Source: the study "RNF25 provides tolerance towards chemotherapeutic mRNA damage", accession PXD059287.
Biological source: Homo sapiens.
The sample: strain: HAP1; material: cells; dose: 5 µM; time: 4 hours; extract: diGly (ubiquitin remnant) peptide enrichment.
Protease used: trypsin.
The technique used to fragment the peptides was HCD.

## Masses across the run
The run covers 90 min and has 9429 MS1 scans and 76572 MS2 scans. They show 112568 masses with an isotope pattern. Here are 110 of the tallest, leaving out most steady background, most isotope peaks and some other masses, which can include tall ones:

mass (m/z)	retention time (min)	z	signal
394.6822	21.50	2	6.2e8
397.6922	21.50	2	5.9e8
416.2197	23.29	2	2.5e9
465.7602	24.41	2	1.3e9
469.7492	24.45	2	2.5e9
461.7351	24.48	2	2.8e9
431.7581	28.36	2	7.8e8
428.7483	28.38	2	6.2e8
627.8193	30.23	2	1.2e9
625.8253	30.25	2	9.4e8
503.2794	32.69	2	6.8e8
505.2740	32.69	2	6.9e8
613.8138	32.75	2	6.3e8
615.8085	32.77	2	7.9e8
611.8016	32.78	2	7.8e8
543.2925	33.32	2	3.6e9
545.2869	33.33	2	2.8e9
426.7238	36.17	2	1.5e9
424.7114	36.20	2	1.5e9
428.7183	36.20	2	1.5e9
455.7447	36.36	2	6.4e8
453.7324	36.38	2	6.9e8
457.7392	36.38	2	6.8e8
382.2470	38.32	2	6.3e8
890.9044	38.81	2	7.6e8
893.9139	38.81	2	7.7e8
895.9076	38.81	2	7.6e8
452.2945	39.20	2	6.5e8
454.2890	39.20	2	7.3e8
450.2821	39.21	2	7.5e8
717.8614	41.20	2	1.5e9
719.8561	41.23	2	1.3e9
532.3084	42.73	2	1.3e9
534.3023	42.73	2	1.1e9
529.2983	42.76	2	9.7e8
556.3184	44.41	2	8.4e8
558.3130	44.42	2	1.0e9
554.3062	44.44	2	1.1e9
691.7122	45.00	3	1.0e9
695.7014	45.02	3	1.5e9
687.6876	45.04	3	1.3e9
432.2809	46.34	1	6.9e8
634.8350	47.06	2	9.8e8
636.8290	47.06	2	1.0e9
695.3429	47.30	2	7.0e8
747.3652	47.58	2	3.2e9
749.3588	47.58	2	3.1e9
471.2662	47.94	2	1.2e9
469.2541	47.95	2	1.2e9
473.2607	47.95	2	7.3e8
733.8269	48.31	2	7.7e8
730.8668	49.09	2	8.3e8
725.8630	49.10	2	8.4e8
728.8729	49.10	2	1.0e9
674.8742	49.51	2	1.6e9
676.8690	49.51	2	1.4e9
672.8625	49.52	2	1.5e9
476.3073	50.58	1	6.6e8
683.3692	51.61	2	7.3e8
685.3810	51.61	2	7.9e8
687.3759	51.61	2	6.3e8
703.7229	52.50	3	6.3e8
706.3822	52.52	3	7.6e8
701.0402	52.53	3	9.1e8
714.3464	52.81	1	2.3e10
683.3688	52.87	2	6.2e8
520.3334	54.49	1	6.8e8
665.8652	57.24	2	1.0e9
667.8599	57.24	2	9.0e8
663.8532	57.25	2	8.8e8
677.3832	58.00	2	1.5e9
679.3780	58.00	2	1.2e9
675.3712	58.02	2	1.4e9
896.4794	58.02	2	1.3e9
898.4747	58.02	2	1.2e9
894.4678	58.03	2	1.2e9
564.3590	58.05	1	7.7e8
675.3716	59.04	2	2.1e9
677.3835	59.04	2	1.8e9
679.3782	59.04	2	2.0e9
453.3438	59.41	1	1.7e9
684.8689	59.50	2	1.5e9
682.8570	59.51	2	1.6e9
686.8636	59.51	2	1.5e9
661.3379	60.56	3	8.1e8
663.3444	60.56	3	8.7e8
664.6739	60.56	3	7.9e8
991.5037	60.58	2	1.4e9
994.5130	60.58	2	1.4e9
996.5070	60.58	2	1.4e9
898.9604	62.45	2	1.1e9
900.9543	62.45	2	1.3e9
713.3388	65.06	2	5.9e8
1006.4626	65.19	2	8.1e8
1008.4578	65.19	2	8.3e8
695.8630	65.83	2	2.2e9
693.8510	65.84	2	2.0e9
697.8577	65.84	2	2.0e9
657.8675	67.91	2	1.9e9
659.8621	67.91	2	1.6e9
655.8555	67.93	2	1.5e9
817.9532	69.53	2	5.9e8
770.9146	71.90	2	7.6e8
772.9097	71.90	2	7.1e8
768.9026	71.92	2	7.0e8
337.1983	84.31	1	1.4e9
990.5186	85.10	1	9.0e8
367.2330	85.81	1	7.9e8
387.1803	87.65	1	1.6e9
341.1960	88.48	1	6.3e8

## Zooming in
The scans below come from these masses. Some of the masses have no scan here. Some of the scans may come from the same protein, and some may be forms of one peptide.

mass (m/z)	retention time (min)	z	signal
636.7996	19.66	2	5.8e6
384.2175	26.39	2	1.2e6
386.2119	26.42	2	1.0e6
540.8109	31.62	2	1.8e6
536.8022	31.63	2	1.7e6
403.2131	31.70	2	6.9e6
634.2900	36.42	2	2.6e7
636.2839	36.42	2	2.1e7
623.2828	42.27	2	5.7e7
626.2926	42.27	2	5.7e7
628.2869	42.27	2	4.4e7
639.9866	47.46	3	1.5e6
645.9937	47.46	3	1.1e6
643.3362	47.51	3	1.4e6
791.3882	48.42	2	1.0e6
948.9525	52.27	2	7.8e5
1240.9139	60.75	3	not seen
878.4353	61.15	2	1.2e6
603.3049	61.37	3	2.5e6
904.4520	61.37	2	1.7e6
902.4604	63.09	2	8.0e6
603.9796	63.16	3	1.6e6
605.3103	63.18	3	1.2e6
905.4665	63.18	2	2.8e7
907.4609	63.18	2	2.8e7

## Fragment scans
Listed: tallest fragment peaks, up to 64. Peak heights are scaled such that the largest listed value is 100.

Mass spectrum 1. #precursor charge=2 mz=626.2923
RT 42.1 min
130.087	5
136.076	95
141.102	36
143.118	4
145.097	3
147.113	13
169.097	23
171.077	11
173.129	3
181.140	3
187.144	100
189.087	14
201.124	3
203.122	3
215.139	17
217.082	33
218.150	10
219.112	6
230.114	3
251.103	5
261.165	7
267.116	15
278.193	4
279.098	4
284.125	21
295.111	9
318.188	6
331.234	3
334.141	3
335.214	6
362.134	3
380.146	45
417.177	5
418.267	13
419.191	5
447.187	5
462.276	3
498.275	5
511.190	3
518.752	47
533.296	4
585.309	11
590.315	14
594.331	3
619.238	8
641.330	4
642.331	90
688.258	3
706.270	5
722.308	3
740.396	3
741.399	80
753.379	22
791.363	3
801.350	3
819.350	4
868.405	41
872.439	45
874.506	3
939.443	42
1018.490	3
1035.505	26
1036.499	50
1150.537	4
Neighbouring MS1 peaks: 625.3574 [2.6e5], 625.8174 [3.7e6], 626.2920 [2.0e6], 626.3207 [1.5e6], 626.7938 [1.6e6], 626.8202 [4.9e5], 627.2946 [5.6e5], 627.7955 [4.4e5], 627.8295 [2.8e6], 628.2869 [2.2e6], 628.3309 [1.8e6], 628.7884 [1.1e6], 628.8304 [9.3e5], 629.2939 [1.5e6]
Annotated peaks: 181.14 (y1 +R[+6.0201]) | 278.19 (y2 +P) | 335.21 (y3 +G) | 498.28 (y4 +Y) | 585.31 (y5 +S) | 642.33 (y6 +G) | 741.40 (y7 +V) | 872.44 (y8 +M) | 1035.51 (y9 +Y) | 1150.54 (y10 +D) | 217.08 (b2 +TD) | 380.15 (b3 +Y) | 511.19 (b4 +M) | 261.17 (y2-NH3) | 318.19 (y3-NH3) | 362.13 (b3-H2O) | 189.09 (a2) | 251.10 (internal SY) | 267.12 (internal YM-CO) | 279.10 (internal DY) | 295.11 (internal YM) | 136.08 (imm Y)
Best hit: TDYMVGSYGPR[+6.0201]
Match probability: 99%
Alternatives: none in contention

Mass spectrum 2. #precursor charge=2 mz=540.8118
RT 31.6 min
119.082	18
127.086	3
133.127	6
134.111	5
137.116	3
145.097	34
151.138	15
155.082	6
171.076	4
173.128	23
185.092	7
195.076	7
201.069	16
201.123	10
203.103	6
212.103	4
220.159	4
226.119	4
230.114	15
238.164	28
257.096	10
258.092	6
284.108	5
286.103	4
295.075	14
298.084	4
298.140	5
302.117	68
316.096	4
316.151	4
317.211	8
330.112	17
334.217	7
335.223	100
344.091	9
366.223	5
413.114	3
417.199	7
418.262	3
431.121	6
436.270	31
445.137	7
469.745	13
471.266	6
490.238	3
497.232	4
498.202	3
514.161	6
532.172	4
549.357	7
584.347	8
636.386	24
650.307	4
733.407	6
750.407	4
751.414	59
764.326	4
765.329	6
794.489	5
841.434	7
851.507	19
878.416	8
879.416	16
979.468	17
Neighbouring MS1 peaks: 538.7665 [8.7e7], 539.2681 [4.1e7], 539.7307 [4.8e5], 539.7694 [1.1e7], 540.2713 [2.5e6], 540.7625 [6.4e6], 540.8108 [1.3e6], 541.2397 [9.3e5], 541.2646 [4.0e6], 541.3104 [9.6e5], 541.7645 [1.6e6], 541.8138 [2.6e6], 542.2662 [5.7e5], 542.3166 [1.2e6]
Annotated peaks: 471.27 (y5) | 584.35 (y6 +L) | 794.49 (y8 +PI) | 851.51 (y9 +G) | 230.11 (b2 +TQ) | 137.12 (y1-H2O) | 212.10 (b2-H2O)
Best hit: TQGPILTASGK[+8.0142]
Match probability: 65%
Alternatives: something else, probability 35%

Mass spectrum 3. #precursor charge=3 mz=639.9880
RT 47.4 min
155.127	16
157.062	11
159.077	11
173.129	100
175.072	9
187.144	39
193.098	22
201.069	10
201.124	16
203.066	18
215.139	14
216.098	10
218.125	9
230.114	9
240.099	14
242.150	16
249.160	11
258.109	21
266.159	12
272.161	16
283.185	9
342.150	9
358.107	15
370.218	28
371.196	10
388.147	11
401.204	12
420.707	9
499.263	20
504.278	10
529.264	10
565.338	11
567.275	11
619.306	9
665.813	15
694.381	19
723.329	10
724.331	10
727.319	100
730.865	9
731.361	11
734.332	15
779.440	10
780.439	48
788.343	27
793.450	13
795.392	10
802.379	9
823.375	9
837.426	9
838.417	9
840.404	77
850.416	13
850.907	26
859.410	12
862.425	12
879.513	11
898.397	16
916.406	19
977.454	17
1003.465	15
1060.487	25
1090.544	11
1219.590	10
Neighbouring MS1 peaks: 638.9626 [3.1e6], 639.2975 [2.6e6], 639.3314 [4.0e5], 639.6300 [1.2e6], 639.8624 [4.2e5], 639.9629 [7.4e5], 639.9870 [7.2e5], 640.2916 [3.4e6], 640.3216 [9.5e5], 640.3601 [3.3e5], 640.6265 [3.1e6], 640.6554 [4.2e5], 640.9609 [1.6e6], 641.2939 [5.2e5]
Annotated peaks: 504.28 (y4) | 619.31 (y5 +D) | 734.33 (y6 +D) | 862.43 (y7 +K) | 977.45 (y8 +D) | 1090.54 (y9 +L) | 1219.59 (y10 +E) | 730.87 (y12 2+ +IQ) | 795.39 (y13 2+ +E) | 859.41 (y14 2+ +Q) | 201.12 (b2 +SI) | 665.81 (y11-NH3 2+) | 850.42 (y14-H2O 2+) | 850.91 (y14-NH3 2+) | 173.13 (a2) | 371.20 (internal IQE) | 731.36 (y12 2+ isotope)
Best hit: SIQEIQELDKDDESLR
Match probability: 99%
Alternatives: none in contention

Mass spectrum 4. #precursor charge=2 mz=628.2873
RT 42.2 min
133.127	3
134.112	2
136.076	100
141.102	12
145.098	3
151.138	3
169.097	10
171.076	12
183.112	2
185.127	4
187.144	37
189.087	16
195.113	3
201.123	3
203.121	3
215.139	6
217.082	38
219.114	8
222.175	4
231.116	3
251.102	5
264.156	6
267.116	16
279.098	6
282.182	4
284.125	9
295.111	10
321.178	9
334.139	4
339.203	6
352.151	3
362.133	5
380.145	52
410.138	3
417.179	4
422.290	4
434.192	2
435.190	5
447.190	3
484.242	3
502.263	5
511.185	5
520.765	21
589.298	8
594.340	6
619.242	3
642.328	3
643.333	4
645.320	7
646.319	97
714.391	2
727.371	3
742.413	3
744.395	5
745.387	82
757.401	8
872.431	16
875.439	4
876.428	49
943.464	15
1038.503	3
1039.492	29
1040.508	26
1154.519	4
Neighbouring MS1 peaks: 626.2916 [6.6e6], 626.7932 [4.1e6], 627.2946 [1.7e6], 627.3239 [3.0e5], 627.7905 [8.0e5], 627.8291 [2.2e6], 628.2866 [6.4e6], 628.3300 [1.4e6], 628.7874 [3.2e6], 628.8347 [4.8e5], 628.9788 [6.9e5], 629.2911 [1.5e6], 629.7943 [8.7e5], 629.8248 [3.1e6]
Against scan 1, the neutral mass is about 3.99 Da heavier. The peaks in common include scan 1's b2, b3 and b4. Moved by the same mass: scan 1's y1 to 185.13, y2 to 282.18, y3 to 339.20, y4 to 502.26, y5 to 589.30.
Annotated peaks: 185.13 (y1 +R[+10.0083]) | 282.18 (y2 +P) | 339.20 (y3 +G) | 502.26 (y4 +Y) | 589.30 (y5 +S) | 646.32 (y6 +G) | 745.39 (y7 +V) | 876.43 (y8 +M) | 1039.49 (y9 +Y) | 1154.52 (y10 +D) | 217.08 (b2 +TD) | 380.15 (b3 +Y) | 511.19 (b4 +M) | 727.37 (y7-H2O) | 362.13 (b3-H2O) | 189.09 (a2) | 352.15 (a3) | 203.12 (internal MV-CO) | 231.12 (internal MV) | 251.10 (internal SY) | 267.12 (internal YM-CO) | 279.10 (internal DY) | 295.11 (internal YM) | 410.14 (internal DYM) | 136.08 (imm Y)
Best hit: TDYMVGSYGPR[+10.0083]
Match probability: 99%
Alternatives: none in contention

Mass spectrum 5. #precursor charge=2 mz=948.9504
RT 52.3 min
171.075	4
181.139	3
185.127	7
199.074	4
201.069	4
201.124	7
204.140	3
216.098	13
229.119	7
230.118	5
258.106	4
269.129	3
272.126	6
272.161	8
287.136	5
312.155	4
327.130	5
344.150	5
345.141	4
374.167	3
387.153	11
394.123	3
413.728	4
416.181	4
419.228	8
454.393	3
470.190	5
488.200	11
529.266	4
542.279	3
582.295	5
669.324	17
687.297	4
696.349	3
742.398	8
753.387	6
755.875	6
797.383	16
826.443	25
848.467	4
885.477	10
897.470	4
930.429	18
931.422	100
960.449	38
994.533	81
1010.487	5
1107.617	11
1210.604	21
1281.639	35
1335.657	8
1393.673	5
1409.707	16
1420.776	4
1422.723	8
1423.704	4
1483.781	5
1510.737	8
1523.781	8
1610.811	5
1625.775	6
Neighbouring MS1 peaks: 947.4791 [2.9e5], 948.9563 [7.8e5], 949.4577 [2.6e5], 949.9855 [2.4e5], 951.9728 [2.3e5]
Annotated peaks: 826.44 (y8) | 994.53 (y10 +PA) | 1107.62 (y11 +L) | 216.10 (b2 +SQ) | 287.14 (b3 +A) | 374.17 (b4 +S) | 797.38 (y15-NH3 2+) | 199.07 (b2-NH3)
Best hit: SQASTSC[+125.0477]LPAPPAESVAR
Match probability: 90%
Alternatives: none in contention

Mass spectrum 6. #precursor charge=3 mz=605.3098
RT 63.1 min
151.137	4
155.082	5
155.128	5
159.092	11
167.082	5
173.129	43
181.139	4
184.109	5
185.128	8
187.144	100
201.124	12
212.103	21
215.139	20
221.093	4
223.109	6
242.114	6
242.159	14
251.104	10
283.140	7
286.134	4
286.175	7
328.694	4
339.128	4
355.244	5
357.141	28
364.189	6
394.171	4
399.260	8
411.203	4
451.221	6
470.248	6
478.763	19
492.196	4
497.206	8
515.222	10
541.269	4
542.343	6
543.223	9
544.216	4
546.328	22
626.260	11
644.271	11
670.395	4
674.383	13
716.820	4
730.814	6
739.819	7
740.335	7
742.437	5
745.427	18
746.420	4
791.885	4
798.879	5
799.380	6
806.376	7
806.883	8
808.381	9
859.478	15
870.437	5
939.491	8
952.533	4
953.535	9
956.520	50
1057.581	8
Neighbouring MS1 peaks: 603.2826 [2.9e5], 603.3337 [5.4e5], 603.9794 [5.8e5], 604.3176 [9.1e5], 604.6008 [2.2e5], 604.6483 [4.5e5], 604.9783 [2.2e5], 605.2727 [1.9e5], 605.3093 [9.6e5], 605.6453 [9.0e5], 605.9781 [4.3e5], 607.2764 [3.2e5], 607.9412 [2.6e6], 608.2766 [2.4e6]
Annotated peaks: 185.13 (y1 +R[+10.0083]) | 286.18 (y2 +T) | 399.26 (y3 +I) | 546.33 (y4 +F) | 674.38 (y5 +Q) | 745.43 (y6 +A) | 956.52 (y8 +PN) | 478.76 (y8 2+) | 215.14 (b2 +TL) | 328.69 (y5-H2O 2+) | 939.49 (y8-NH3) | 470.25 (y8-NH3 2+) | 791.89 (y14-NH3 2+) | 187.14 (a2) | 155.08 (internal PG) | 184.11 (internal PN-CO) | 212.10 (internal PN) | 242.11 (internal PGS) | 283.14 (internal PNA) | 357.14 (internal PGSD) | 543.22 (internal PGSDW) | 644.27 (internal PGSDWT) | 159.09 (imm W)
Best hit: TLPGSDWTPNAQFITR[+10.0083]
Match probability: 99%
Alternatives: none in contention

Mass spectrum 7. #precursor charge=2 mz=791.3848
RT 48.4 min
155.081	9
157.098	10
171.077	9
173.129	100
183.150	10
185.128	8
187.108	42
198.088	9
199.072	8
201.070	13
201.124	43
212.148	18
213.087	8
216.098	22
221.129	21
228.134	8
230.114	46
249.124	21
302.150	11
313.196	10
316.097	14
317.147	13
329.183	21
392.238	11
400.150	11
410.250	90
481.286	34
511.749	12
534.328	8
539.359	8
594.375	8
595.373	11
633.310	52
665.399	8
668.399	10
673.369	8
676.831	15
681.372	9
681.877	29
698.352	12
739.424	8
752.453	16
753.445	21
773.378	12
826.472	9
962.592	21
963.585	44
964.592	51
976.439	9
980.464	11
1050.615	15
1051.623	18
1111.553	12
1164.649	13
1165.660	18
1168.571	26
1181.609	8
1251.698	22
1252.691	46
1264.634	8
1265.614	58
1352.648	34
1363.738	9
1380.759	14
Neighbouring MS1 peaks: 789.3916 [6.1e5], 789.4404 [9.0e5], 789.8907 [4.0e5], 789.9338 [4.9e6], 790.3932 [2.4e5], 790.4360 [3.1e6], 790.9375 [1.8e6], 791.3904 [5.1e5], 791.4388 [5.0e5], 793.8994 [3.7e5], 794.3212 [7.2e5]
Annotated peaks: 185.13 (y1 +R[+10.0083]) | 539.36 (y5) | 668.40 (y6 +E) | 739.42 (y7 +A) | 826.47 (y8 +S) | 1111.55 (y10 +GC[+125.0477]) | 1168.57 (y11 +G) | 1265.61 (y12 +P) | 633.31 (y12 2+) | 1352.65 (y13 +S) | 676.83 (y13 2+) | 230.11 (b2 +TQ) | 317.15 (b3 +S) | 213.09 (b2-NH3)
Best hit: TQSPGGC[+125.0477]SAEAVLAR[+10.0083]
Match probability: 90%
Alternatives: none in contention

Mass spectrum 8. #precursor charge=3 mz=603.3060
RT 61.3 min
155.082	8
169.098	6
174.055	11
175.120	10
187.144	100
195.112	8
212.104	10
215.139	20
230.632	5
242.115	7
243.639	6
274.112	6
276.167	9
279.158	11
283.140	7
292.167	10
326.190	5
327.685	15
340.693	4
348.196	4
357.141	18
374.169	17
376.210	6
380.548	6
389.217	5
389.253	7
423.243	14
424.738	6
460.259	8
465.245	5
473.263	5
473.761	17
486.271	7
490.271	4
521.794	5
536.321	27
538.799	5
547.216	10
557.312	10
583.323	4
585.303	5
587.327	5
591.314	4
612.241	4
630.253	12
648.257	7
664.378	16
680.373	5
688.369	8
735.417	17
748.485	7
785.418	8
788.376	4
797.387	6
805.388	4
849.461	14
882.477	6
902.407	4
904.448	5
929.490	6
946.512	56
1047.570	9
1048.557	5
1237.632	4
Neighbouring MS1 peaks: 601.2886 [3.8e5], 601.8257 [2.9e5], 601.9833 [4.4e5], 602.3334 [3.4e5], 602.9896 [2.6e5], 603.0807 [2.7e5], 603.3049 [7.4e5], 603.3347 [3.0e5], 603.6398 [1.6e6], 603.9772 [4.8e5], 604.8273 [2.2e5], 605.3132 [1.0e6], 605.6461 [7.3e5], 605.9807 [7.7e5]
Annotated peaks: 175.12 (y1 +R) | 276.17 (y2 +T) | 389.25 (y3 +I) | 536.32 (y4 +F) | 664.38 (y5 +Q) | 735.42 (y6 +A) | 849.46 (y7 +N) | 946.51 (y8 +P) | 473.76 (y8 2+) | 1047.57 (y9 +T) | 1237.63 (y10 +W[+3.9949]) | 797.39 (y14 2+) | 215.14 (b2 +TL) | 929.49 (y8-NH3) | 465.25 (y8-NH3 2+) | 788.38 (y14-H2O 2+) | 187.14 (a2) | 155.08 (internal PG) | 212.10 (internal PN) | 242.12 (internal PGS) | 283.14 (internal PNA) | 357.14 (internal PGSD) | 389.22 (internal QFI) | 460.26 (internal AQFI) | 490.27 (internal QFIT) | 547.22 (internal PGSDW[+3.9949])
Best hit: TLPGSDW[+3.9949]TPNAQFITR
Match probability: 85%
Alternatives: something else, probability 15%

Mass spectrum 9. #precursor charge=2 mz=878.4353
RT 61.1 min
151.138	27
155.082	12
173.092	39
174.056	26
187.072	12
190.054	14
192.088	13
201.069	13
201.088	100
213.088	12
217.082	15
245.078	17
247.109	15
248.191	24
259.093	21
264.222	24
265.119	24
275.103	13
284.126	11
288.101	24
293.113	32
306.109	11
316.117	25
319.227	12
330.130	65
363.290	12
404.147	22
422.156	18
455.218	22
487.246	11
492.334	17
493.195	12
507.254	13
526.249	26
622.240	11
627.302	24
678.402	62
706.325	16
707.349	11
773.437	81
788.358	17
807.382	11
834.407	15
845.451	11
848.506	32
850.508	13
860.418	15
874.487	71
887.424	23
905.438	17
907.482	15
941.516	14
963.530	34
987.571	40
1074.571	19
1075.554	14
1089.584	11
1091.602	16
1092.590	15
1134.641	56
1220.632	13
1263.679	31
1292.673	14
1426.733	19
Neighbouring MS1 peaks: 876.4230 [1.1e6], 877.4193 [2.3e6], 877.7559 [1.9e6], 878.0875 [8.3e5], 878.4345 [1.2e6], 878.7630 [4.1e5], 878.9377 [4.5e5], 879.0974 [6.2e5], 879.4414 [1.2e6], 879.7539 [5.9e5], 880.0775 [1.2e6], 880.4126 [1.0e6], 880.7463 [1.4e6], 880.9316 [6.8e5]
Annotated peaks: 151.14 (y1 +K[+4.0251]) | 248.19 (y2 +P) | 319.23 (y3 +A) | 773.44 (y7) | 874.49 (y8 +T) | 987.57 (y9 +L) | 1134.64 (y10 +F) | 1263.68 (y11 +E) | 1426.73 (y12 +Y) | 201.09 (b2 +AE) | 330.13 (b3 +E) | 493.20 (b4 +Y) | 622.24 (b5 +E) | 834.41 (y14-NH3 2+) | 173.09 (a2) | 259.09 (internal EE) | 265.12 (internal EY-CO) | 275.10 (internal EY-H2O) | 293.11 (internal EY) | 404.15 (internal EEY-H2O) | 422.16 (internal EEY) | 455.22 (internal PVEE) | 526.25 (internal PVEEA)
Best hit: AEEYEFLTPVEEAPK[+4.0251]
Match probability: 99%
Alternatives: none in contention

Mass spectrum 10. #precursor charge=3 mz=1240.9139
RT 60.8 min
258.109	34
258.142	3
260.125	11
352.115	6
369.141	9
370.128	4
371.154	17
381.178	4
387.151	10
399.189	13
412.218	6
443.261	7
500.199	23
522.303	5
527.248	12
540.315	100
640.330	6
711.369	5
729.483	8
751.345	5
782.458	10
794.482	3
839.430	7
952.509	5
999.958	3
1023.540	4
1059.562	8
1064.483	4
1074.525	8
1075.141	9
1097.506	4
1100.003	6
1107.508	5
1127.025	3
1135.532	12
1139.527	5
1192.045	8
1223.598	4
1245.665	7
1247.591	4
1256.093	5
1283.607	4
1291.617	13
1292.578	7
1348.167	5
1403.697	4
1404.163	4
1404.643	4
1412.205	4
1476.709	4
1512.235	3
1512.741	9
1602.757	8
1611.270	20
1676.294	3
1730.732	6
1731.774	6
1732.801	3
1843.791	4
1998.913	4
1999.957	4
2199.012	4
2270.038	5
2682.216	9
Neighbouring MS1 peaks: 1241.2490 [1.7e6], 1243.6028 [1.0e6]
Annotated peaks: 443.26 (y4) | 540.32 (y5 +P) | 782.46 (y6 +K[+114.0429]) | 1059.56 (y8 +NY) | 1245.67 (y10 +SV) | 1998.91 (y16) | 999.96 (y16 2+) | 1064.48 (y17 2+ +E) | 2199.01 (y18 +A) | 1100.00 (y18 2+) | 2270.04 (y19 +A) | 1135.53 (y19 2+) | 1192.05 (y20 2+ +I) | 1256.09 (y21 2+ +Q) | 1291.62 (y22 2+ +A) | 1348.17 (y23 2+ +L) | 1412.21 (y24 2+ +Q) | 1476.71 (y25 2+ +E) | 1512.24 (y26 2+ +A) | 1611.27 (y28 2+ +PT) | 371.15 (b3 +[+42.0106]-AEQ) | 500.20 (b4 +E) | 1139.53 (b10) | 258.14 (y2-NH3) | 1127.03 (y19-NH3 2+) | 1247.59 (y21-NH3 2+) | 1602.76 (y28-NH3 2+) | 258.11 (internal EQ) | 369.14 (internal EQE-H2O) | 387.15 (internal EQE) | 399.19 (internal EPTA) | 527.25 (internal PTAEQ) | 640.33 (internal PTAEQL) | 1512.74 (y26 2+ isotope)
Best hit: [+42.0106]-AEQEPTAEQLAQIAAENEEDEHSVNYK[+114.0429]PPAQK
Match probability: 99%
Alternatives: none in contention

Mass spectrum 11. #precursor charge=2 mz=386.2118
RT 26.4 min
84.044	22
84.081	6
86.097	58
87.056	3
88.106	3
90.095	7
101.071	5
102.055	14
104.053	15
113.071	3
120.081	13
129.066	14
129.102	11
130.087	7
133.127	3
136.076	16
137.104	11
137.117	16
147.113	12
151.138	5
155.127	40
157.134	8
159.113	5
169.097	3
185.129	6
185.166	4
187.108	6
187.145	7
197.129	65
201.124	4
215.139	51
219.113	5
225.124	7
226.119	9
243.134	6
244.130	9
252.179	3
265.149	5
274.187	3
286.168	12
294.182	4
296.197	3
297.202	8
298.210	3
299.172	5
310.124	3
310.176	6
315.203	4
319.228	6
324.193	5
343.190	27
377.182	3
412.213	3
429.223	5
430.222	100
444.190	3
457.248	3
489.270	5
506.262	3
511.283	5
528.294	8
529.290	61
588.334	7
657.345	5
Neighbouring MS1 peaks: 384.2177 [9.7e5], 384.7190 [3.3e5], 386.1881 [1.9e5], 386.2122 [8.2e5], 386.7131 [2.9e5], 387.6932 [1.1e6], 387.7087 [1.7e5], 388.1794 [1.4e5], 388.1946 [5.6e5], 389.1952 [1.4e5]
Annotated peaks: 155.13 (y1 +K[+8.0142]) | 286.17 (y2 +M) | 343.19 (y3 +G) | 430.22 (y4 +S) | 529.29 (y5 +V) | 265.15 (y5 2+) | 243.13 (b2 +EI) | 137.12 (y1-H2O) | 412.21 (y4-H2O) | 511.28 (y5-H2O) | 225.12 (b2-H2O) | 324.19 (b3-H2O) | 102.06 (a1) | 215.14 (a2) | 159.11 (internal VS-CO) | 169.10 (internal VS-H2O) | 187.11 (internal VS) | 226.12 (internal VSG-H2O) | 244.13 (internal VSG) | 84.04 (imm E-H2O) | 86.10 (imm L/I) | 104.05 (imm M)
Best hit: EIVSGMK[+8.0142]
Match probability: 99%
Alternatives: none in contention

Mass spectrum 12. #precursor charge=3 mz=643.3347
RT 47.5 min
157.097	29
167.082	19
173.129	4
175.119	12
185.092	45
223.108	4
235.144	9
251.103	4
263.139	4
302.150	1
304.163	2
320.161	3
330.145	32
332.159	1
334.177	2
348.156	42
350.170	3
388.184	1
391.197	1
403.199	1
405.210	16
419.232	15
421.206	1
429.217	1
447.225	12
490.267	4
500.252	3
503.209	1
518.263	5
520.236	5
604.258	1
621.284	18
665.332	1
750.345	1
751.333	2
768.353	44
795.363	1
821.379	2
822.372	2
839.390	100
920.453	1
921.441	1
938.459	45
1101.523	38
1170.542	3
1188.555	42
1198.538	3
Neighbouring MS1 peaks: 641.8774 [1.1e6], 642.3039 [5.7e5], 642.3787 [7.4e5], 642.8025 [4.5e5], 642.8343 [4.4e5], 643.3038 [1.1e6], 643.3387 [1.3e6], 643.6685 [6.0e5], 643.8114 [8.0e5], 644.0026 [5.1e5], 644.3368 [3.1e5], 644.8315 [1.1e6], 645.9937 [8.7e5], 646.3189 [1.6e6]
Annotated peaks: 304.16 (y5-H2O 2+) | 173.13 (a2)
Best hit: SIQEIQELDK[+4.0251]DDESLR[+6.0201]
Match probability: 30%
Alternatives: something else, probability 70%

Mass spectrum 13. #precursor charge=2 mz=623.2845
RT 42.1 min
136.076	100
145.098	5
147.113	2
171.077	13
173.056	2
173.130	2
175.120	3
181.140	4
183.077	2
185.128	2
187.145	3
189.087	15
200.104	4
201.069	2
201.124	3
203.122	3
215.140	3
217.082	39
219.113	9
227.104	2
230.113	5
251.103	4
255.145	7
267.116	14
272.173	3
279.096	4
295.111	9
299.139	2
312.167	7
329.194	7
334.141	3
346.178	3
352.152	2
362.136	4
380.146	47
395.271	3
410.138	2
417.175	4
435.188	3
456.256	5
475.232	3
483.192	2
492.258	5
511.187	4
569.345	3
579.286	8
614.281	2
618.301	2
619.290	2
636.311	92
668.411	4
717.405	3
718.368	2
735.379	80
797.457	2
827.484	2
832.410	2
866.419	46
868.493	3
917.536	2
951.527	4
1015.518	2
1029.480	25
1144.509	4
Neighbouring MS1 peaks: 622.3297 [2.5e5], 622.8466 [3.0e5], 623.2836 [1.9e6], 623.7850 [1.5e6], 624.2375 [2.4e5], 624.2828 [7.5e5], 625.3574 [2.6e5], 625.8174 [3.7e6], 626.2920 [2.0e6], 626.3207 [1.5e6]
Relative to scan 1, the neutral mass is about 6.02 Da lighter. Recurring here: that scan's b2, b3 and b4. Moved by the same mass: that scan's y1 to 175.12, y2 to 272.17, y3 to 329.19, y4 to 492.26, y5 to 579.29.
Annotated peaks: 175.12 (y1 +R) | 272.17 (y2 +P) | 329.19 (y3 +G) | 492.26 (y4 +Y) | 579.29 (y5 +S) | 636.31 (y6 +G) | 735.38 (y7 +V) | 866.42 (y8 +M) | 1029.48 (y9 +Y) | 1144.51 (y10 +D) | 217.08 (b2 +TD) | 380.15 (b3 +Y) | 511.19 (b4 +M) | 255.15 (y2-NH3) | 312.17 (y3-NH3) | 475.23 (y4-NH3) | 618.30 (y6-H2O) | 619.29 (y6-NH3) | 362.14 (b3-H2O) | 189.09 (a2) | 352.15 (a3) | 483.19 (a4) | 614.28 (precursor-H2O 2+) | 251.10 (internal SY) | 267.12 (internal YM-CO) | 279.10 (internal DY) | 295.11 (internal YM) | 410.14 (internal DYM) | 136.08 (imm Y)
Best hit: TDYMVGSYGPR
Match probability: 99%
Alternatives: none in contention

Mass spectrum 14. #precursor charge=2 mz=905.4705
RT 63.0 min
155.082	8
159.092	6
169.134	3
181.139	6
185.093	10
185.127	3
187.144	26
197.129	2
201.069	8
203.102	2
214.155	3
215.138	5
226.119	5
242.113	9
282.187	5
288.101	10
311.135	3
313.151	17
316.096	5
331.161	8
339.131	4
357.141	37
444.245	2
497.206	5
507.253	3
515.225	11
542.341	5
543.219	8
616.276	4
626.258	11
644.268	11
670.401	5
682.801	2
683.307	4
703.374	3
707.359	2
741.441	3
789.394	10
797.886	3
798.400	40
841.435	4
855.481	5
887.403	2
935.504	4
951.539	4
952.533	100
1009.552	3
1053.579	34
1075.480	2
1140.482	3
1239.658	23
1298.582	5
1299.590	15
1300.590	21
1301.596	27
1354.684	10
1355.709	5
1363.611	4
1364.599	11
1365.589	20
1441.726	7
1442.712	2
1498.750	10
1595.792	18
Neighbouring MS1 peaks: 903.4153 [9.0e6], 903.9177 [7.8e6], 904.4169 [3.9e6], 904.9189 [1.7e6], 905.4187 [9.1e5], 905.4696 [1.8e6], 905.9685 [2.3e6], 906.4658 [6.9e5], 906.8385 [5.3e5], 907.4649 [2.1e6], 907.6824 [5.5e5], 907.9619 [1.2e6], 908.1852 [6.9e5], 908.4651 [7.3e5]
Relative to scan 8, the neutral mass is about 2.03 Da heavier. Recurring here: scan 8's b2. Moved by the same mass, divided by the ion's charge: that scan's y10 to 1239.66, y14 2+ to 798.40.
Annotated peaks: 181.14 (y1 +R[+6.0201]) | 282.19 (y2 +T) | 542.34 (y4 +FI) | 670.40 (y5 +Q) | 741.44 (y6 +A) | 855.48 (y7 +N) | 952.53 (y8 +P) | 1053.58 (y9 +T) | 1239.66 (y10 +W) | 1354.68 (y11 +D) | 1441.73 (y12 +S) | 1498.75 (y13 +G) | 1595.79 (y14 +P) | 798.40 (y14 2+) | 215.14 (b2 +TL) | 935.50 (y8-NH3) | 789.39 (y14-H2O 2+) | 197.13 (b2-H2O) | 187.14 (a2) | 155.08 (internal PG) | 242.11 (internal PGS) | 313.15 (internal TPN) | 357.14 (internal PGSD) | 543.22 (internal PGSDW) | 644.27 (internal PGSDWT) | 159.09 (imm W)
Best hit: TLPGSDWTPNAQFITR[+6.0201]
Match probability: 99%
Alternatives: none in contention

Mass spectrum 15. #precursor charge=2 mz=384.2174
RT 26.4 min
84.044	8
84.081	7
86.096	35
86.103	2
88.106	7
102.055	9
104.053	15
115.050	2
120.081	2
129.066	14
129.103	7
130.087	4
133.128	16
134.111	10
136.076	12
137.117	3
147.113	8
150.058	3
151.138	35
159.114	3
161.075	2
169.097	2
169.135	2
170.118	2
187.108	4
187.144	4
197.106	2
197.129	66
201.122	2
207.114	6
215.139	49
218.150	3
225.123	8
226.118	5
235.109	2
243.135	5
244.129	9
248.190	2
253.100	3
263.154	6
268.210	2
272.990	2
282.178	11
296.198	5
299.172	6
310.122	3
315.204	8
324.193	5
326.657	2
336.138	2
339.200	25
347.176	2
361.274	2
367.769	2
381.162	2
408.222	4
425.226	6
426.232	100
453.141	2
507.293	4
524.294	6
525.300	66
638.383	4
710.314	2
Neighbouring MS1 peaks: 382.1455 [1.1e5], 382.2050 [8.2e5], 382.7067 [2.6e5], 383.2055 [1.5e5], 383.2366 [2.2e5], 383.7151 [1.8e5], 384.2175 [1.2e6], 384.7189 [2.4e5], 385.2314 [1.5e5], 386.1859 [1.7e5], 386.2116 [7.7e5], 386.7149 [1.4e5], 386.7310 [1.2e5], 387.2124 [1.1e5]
Relative to scan 11, the neutral mass is about 3.99 Da lighter. The peaks in common include that scan's b2. Moved by the same mass: that scan's y1 to 151.14, y2 to 282.18, y3 to 339.20, y4 to 426.23, y5 to 525.30.
Annotated peaks: 151.14 (y1 +K[+4.0251]) | 282.18 (y2 +M) | 339.20 (y3 +G) | 426.23 (y4 +S) | 525.30 (y5 +V) | 263.15 (y5 2+) | 638.38 (y6 +I) | 243.14 (b2 +EI) | 133.13 (y1-H2O) | 134.11 (y1-NH3) | 408.22 (y4-H2O) | 507.29 (y5-H2O) | 225.12 (b2-H2O) | 324.19 (b3-H2O) | 102.06 (a1) | 215.14 (a2) | 159.11 (internal VS-CO) | 169.10 (internal VS-H2O) | 187.11 (internal VS) | 226.12 (internal VSG-H2O) | 244.13 (internal VSG) | 84.04 (imm E-H2O) | 86.10 (imm L/I) | 104.05 (imm M)
Best hit: EIVSGMK[+4.0251]
Match probability: 99%
Alternatives: none in contention

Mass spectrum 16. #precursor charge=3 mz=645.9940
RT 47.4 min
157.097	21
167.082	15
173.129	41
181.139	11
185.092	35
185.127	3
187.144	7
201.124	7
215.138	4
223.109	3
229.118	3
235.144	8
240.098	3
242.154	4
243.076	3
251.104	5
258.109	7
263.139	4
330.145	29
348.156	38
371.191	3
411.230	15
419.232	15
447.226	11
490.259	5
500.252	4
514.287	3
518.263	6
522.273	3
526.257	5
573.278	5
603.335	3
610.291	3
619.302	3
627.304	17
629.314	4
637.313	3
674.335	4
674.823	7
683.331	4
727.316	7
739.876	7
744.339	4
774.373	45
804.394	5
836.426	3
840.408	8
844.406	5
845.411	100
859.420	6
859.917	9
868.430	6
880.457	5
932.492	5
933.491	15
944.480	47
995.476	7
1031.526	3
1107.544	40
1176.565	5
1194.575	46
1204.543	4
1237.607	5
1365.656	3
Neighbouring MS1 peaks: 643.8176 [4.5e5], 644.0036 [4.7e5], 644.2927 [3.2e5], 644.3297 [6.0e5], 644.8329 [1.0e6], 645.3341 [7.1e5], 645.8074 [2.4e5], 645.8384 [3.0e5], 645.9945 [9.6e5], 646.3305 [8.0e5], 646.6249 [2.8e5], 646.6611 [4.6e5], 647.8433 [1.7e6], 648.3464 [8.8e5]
Compared with scan 3, the neutral mass is about 18.02 Da heavier. The peaks in common include scan 3's b2. Moved by the same mass, divided by the ion's charge: that scan's y7 to 880.46, y8 to 995.48, y10 to 1237.61, y12 2+ to 739.88, y13 2+ to 804.39.
Annotated peaks: 185.13 (y1 +R[+10.0083]) | 514.29 (y4 +ESL) | 629.31 (y5 +D) | 744.34 (y6 +D) | 880.46 (y7 +K[+8.0142]) | 995.48 (y8 +D) | 1237.61 (y10 +EL) | 619.30 (y10 2+) | 1365.66 (y11 +Q) | 683.33 (y11 2+) | 739.88 (y12 2+ +I) | 804.39 (y13 2+ +E) | 868.43 (y14 2+ +Q) | 201.12 (b2 +SI) | 727.32 (y6-NH3) | 610.29 (y10-H2O 2+) | 674.34 (y11-H2O 2+) | 674.82 (y11-NH3 2+) | 859.42 (y14-H2O 2+) | 859.92 (y14-NH3 2+) | 173.13 (a2)
Best hit: SIQEIQELDK[+8.0142]DDESLR[+10.0083]
Match probability: 99%
Alternatives: none in contention

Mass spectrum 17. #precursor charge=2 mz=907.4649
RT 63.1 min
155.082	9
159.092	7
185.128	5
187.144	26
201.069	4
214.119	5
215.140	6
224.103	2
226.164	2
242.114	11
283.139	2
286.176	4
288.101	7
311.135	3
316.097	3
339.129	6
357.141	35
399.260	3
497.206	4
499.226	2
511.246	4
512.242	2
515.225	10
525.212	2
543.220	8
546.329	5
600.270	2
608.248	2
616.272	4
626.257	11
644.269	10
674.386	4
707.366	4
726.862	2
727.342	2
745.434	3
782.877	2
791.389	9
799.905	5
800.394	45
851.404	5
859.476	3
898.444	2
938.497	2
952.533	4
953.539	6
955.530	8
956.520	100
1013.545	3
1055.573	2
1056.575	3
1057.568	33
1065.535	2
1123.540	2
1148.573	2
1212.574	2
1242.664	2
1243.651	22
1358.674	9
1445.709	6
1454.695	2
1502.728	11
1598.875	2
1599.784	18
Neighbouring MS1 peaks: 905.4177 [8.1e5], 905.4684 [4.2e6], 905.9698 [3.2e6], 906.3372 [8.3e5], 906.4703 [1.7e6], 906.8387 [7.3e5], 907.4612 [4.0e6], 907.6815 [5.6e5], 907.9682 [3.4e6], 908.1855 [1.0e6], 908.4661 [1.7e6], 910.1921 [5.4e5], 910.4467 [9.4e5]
Same neutral mass as scan 6, at another charge and at about the same time. Recurring here: scan 6's b2, y1, y2, y3, y4, y5 and y8.
Annotated peaks: 185.13 (y1 +R[+10.0083]) | 286.18 (y2 +T) | 399.26 (y3 +I) | 546.33 (y4 +F) | 674.39 (y5 +Q) | 859.48 (y7 +NA) | 956.52 (y8 +P) | 1057.57 (y9 +T) | 1243.65 (y10 +W) | 1358.67 (y11 +D) | 1445.71 (y12 +S) | 1502.73 (y13 +G) | 1599.78 (y14 +P) | 800.39 (y14 2+) | 215.14 (b2 +TL) | 791.39 (y14-H2O 2+) | 187.14 (a2) | 155.08 (internal PG) | 224.10 (internal PGS-H2O) | 242.11 (internal PGS) | 283.14 (internal PNA) | 357.14 (internal PGSD) | 543.22 (internal PGSDW) | 644.27 (internal PGSDWT) | 159.09 (imm W)
Best hit: TLPGSDWTPNAQFITR[+10.0083]
Match probability: 99%
Alternatives: none in contention

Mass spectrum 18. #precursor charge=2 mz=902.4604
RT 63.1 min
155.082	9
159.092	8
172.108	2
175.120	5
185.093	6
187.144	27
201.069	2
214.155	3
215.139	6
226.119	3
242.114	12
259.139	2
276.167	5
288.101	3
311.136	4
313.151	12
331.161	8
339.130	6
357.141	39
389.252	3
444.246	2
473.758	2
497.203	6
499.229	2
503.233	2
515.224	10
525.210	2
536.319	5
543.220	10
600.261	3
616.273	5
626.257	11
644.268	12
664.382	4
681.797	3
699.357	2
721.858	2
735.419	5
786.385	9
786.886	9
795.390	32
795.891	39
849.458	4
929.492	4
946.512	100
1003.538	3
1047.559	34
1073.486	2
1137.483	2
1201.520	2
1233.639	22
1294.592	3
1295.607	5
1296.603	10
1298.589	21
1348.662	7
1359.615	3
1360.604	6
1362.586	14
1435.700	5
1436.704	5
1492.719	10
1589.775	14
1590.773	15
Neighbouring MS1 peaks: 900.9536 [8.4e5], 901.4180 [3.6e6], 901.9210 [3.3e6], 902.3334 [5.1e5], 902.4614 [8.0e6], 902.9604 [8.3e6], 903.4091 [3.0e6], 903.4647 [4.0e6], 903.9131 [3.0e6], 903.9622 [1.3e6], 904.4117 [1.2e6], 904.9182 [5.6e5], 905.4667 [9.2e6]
Relative to scan 8, this peptide measures about 3.99 Da lighter. The peaks in common include scan 8's y3, y4, y5, y6, y7, y8, y8 2+ and y9. Moved by the same mass, divided by the ion's charge: that scan's y10 to 1233.64, y14 2+ to 795.39.
Annotated peaks: 175.12 (y1 +R) | 276.17 (y2 +T) | 389.25 (y3 +I) | 536.32 (y4 +F) | 664.38 (y5 +Q) | 735.42 (y6 +A) | 849.46 (y7 +N) | 946.51 (y8 +P) | 473.76 (y8 2+) | 1047.56 (y9 +T) | 1233.64 (y10 +W) | 1348.66 (y11 +D) | 1435.70 (y12 +S) | 1492.72 (y13 +G) | 1589.78 (y14 +P) | 795.39 (y14 2+) | 215.14 (b2 +TL) | 259.14 (y2-NH3) | 929.49 (y8-NH3) | 786.39 (y14-H2O 2+) | 187.14 (a2) | 155.08 (internal PG) | 242.11 (internal PGS) | 313.15 (internal TPN) | 357.14 (internal PGSD) | 499.23 (internal WTPN) | 543.22 (internal PGSDW) | 644.27 (internal PGSDWT) | 159.09 (imm W) | 786.89 (y14-H2O 2+ isotope) | 795.89 (y14 2+ isotope) | 1436.70 (y12 isotope) | 1590.77 (y14 isotope)
Best hit: TLPGSDWTPNAQFITR
Match probability: 99%
Alternatives: none in contention

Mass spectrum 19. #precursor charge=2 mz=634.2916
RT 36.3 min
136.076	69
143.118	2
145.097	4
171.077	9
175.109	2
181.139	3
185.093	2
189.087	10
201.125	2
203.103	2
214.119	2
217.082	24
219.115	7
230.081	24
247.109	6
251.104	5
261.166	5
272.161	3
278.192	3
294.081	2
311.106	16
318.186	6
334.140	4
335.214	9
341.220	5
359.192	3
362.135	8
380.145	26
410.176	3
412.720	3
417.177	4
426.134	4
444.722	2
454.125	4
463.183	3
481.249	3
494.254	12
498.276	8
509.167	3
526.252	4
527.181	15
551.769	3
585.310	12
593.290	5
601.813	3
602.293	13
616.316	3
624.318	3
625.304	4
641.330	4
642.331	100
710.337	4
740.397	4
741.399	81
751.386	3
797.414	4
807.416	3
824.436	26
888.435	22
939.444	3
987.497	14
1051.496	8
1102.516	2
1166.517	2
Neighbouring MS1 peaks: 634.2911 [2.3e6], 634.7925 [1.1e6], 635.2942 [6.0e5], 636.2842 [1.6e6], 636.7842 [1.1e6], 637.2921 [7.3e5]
Compared with scan 1, this peptide measures about 16.00 Da heavier. The peaks in common include scan 1's b3, y1, y2, y3, y4, y5, y6 and y7. Shifted by that mass: scan 1's b4 to 527.18, y8 to 888.44, y9 to 1051.50, y10 to 1166.52.
Annotated peaks: 181.14 (y1 +R[+6.0201]) | 278.19 (y2 +P) | 335.21 (y3 +G) | 498.28 (y4 +Y) | 585.31 (y5 +S) | 642.33 (y6 +G) | 741.40 (y7 +V) | 888.44 (y8 +M[+15.9949]) | 444.72 (y8 2+) | 1051.50 (y9 +Y) | 526.25 (y9 2+) | 1166.52 (y10 +D) | 217.08 (b2 +TD) | 380.15 (b3 +Y) | 527.18 (b4 +M[+15.9949]) | 261.17 (y2-NH3) | 318.19 (y3-NH3) | 481.25 (y4-NH3) | 624.32 (y6-H2O) | 625.30 (y6-NH3) | 824.44 (y8-CH4SO) | 412.72 (y8-CH4SO 2+) | 987.50 (y9-CH4SO) | 494.25 (y9-CH4SO 2+) | 362.14 (b3-H2O) | 463.18 (b4-CH4SO) | 509.17 (b4-H2O) | 189.09 (a2) | 602.29 (precursor-CH4SO 2+) | 251.10 (internal SY) | 311.11 (internal YM[+15.9949]) | 410.18 (internal YM[+15.9949]V) | 426.13 (internal DYM[+15.9949]) | 136.08 (imm Y)
Best hit: TDYM[+15.9949]VGSYGPR[+6.0201]
Match probability: 99%
Alternatives: none in contention

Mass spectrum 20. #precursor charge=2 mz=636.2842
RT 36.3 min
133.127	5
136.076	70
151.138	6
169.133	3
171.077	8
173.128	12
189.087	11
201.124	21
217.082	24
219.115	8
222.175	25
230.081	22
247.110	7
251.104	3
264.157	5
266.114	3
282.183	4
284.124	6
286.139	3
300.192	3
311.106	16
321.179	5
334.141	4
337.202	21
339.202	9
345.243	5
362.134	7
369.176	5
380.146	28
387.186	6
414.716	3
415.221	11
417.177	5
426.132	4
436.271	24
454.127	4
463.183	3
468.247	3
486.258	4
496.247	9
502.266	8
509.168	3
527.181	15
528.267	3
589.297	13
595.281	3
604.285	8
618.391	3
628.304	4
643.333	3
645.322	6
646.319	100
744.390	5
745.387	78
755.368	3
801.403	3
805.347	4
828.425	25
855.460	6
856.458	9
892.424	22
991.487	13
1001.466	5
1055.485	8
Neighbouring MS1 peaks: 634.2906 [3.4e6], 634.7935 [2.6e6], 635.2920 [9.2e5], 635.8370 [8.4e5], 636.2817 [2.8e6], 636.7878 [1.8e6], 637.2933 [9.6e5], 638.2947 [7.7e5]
Compared with scan 4, the neutral mass is about 15.99 Da heavier. Recurring here: scan 4's b2, b3, y2, y3, y4, y5, y6 and y7. Shifted by that mass: that scan's b4 to 527.18, y8 to 892.42, y9 to 1055.49.
Annotated peaks: 282.18 (y2 +PR[+10.0083]) | 339.20 (y3 +G) | 502.27 (y4 +Y) | 589.30 (y5 +S) | 646.32 (y6 +G) | 745.39 (y7 +V) | 892.42 (y8 +M[+15.9949]) | 1055.49 (y9 +Y) | 217.08 (b2 +TD) | 380.15 (b3 +Y) | 527.18 (b4 +M[+15.9949]) | 628.30 (y6-H2O) | 828.43 (y8-CH4SO) | 991.49 (y9-CH4SO) | 362.13 (b3-H2O) | 463.18 (b4-CH4SO) | 509.17 (b4-H2O) | 189.09 (a2) | 604.29 (precursor-CH4SO 2+) | 219.12 (internal M[+15.9949]V-CO) | 247.11 (internal M[+15.9949]V) | 251.10 (internal SY) | 311.11 (internal YM[+15.9949]) | 426.13 (internal DYM[+15.9949]) | 136.08 (imm Y)
Best hit: TDYM[+15.9949]VGSYGPR[+10.0083]
Match probability: 99%
Alternatives: none in contention

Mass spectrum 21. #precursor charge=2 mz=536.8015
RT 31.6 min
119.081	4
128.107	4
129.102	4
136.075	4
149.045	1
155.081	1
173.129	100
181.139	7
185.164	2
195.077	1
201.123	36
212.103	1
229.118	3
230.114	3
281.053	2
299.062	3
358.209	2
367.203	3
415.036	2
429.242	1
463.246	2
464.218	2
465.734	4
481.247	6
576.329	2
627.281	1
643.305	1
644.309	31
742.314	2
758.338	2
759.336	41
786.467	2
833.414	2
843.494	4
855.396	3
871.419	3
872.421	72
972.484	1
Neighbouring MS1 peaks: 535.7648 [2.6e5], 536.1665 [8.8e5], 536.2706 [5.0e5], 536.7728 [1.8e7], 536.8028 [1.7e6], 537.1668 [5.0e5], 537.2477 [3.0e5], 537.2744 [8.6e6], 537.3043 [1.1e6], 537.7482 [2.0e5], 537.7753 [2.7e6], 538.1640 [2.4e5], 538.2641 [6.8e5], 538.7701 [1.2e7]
Annotated peaks: 463.25 (y5) | 576.33 (y6 +L) | 786.47 (y8 +PI) | 843.49 (y9 +G) | 230.11 (b2 +TQ) | 129.10 (y1-H2O) | 212.10 (b2-H2O)
Best hit: TQGPILTASGK
Match probability: 90%
Alternatives: none in contention

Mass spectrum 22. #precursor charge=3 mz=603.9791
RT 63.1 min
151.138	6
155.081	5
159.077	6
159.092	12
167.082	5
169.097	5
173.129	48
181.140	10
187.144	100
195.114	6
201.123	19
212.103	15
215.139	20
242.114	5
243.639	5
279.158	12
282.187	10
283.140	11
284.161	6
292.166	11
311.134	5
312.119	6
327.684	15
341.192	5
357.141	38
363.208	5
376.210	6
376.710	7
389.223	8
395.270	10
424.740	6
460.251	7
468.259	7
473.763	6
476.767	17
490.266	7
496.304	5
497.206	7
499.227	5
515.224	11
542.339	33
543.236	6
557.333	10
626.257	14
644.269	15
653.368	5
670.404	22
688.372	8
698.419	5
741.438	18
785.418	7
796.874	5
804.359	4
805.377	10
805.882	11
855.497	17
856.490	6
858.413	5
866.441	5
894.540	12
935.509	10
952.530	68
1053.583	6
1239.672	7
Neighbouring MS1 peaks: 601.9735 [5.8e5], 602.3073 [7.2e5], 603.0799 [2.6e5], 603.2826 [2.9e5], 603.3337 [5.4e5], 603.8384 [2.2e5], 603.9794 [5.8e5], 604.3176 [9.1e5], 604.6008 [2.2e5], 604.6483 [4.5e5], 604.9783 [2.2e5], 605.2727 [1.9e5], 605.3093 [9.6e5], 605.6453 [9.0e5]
The same neutral mass as scan 14, at another charge and at about the same time. The peaks in common include scan 14's y1, y2, y4, y5, y6, y8, y9 and y10.
Annotated peaks: 181.14 (y1 +R[+6.0201]) | 282.19 (y2 +T) | 395.27 (y3 +I) | 542.34 (y4 +F) | 670.40 (y5 +Q) | 741.44 (y6 +A) | 952.53 (y8 +PN) | 476.77 (y8 2+) | 1053.58 (y9 +T) | 1239.67 (y10 +W) | 215.14 (b2 +TL) | 858.41 (b8) | 653.37 (y5-NH3) | 935.51 (y8-NH3) | 468.26 (y8-NH3 2+) | 187.14 (a2) | 155.08 (internal PG) | 212.10 (internal PN) | 242.11 (internal PGS) | 283.14 (internal PNA) | 357.14 (internal PGSD) | 490.27 (internal QFIT) | 499.23 (internal WTPN) | 644.27 (internal PGSDWT) | 159.09 (imm W)
Best hit: TLPGSDWTPNAQFITR[+6.0201]
Match probability: 99%
Alternatives: none in contention

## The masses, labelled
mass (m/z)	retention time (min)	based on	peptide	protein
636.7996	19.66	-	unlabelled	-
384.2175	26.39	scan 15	EIVSGMK[+4.0251]	ARHGDIA
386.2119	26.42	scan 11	EIVSGMK[+8.0142]	ARHGDIA
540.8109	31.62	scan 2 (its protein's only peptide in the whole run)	TQGPILTASGK[+8.0142] (uncertain)	STRBP, if the peptide is right (rests on one peptide)
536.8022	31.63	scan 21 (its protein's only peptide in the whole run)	TQGPILTASGK	STRBP (rests on one peptide)
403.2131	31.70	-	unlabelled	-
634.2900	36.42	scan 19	TDYM[+15.9949]VGSYGPR[+6.0201]	ARHGDIA
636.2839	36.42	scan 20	TDYM[+15.9949]VGSYGPR[+10.0083]	ARHGDIA
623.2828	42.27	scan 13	TDYMVGSYGPR	ARHGDIA
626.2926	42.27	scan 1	TDYMVGSYGPR[+6.0201]	ARHGDIA
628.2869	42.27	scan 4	TDYMVGSYGPR[+10.0083]	ARHGDIA
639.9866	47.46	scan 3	SIQEIQELDKDDESLR	ARHGDIA
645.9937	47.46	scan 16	SIQEIQELDK[+8.0142]DDESLR[+10.0083]	ARHGDIA
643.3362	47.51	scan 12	SIQEIQELDK[+4.0251]DDESLR[+6.0201] (only a guess)	ARHGDIA, if the peptide is right
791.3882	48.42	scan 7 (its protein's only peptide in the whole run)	TQSPGGC[+125.0477]SAEAVLAR[+10.0083]	HEXIM2 (rests on one peptide)
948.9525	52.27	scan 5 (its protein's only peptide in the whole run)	SQASTSC[+125.0477]LPAPPAESVAR	APBB1 (rests on one peptide)
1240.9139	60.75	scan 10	[+42.0106]-AEQEPTAEQLAQIAAENEEDEHSVNYK[+114.0429]PPAQK	ARHGDIA
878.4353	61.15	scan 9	AEEYEFLTPVEEAPK[+4.0251]	ARHGDIA
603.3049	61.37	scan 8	TLPGSDW[+3.9949]TPNAQFITR	MARS1
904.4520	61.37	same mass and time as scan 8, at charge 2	TLPGSDW[+3.9949]TPNAQFITR	MARS1
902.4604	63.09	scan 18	TLPGSDWTPNAQFITR	MARS1
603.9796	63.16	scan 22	TLPGSDWTPNAQFITR[+6.0201]	MARS1
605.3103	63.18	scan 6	TLPGSDWTPNAQFITR[+10.0083]	MARS1
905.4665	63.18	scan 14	TLPGSDWTPNAQFITR[+6.0201]	MARS1
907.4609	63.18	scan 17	TLPGSDWTPNAQFITR[+10.0083]	MARS1

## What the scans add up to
- Scans 1, 3, 4, 9, 10, 11, 13, 15, 16, 19 and 20: 5 peptides of Rho GDP-dissociation inhibitor 1 (ARHGDIA, P52565). These scans cover residues 2-49, 121-127 and 142-167 of its 204 residues. Scan 12 may belong here too.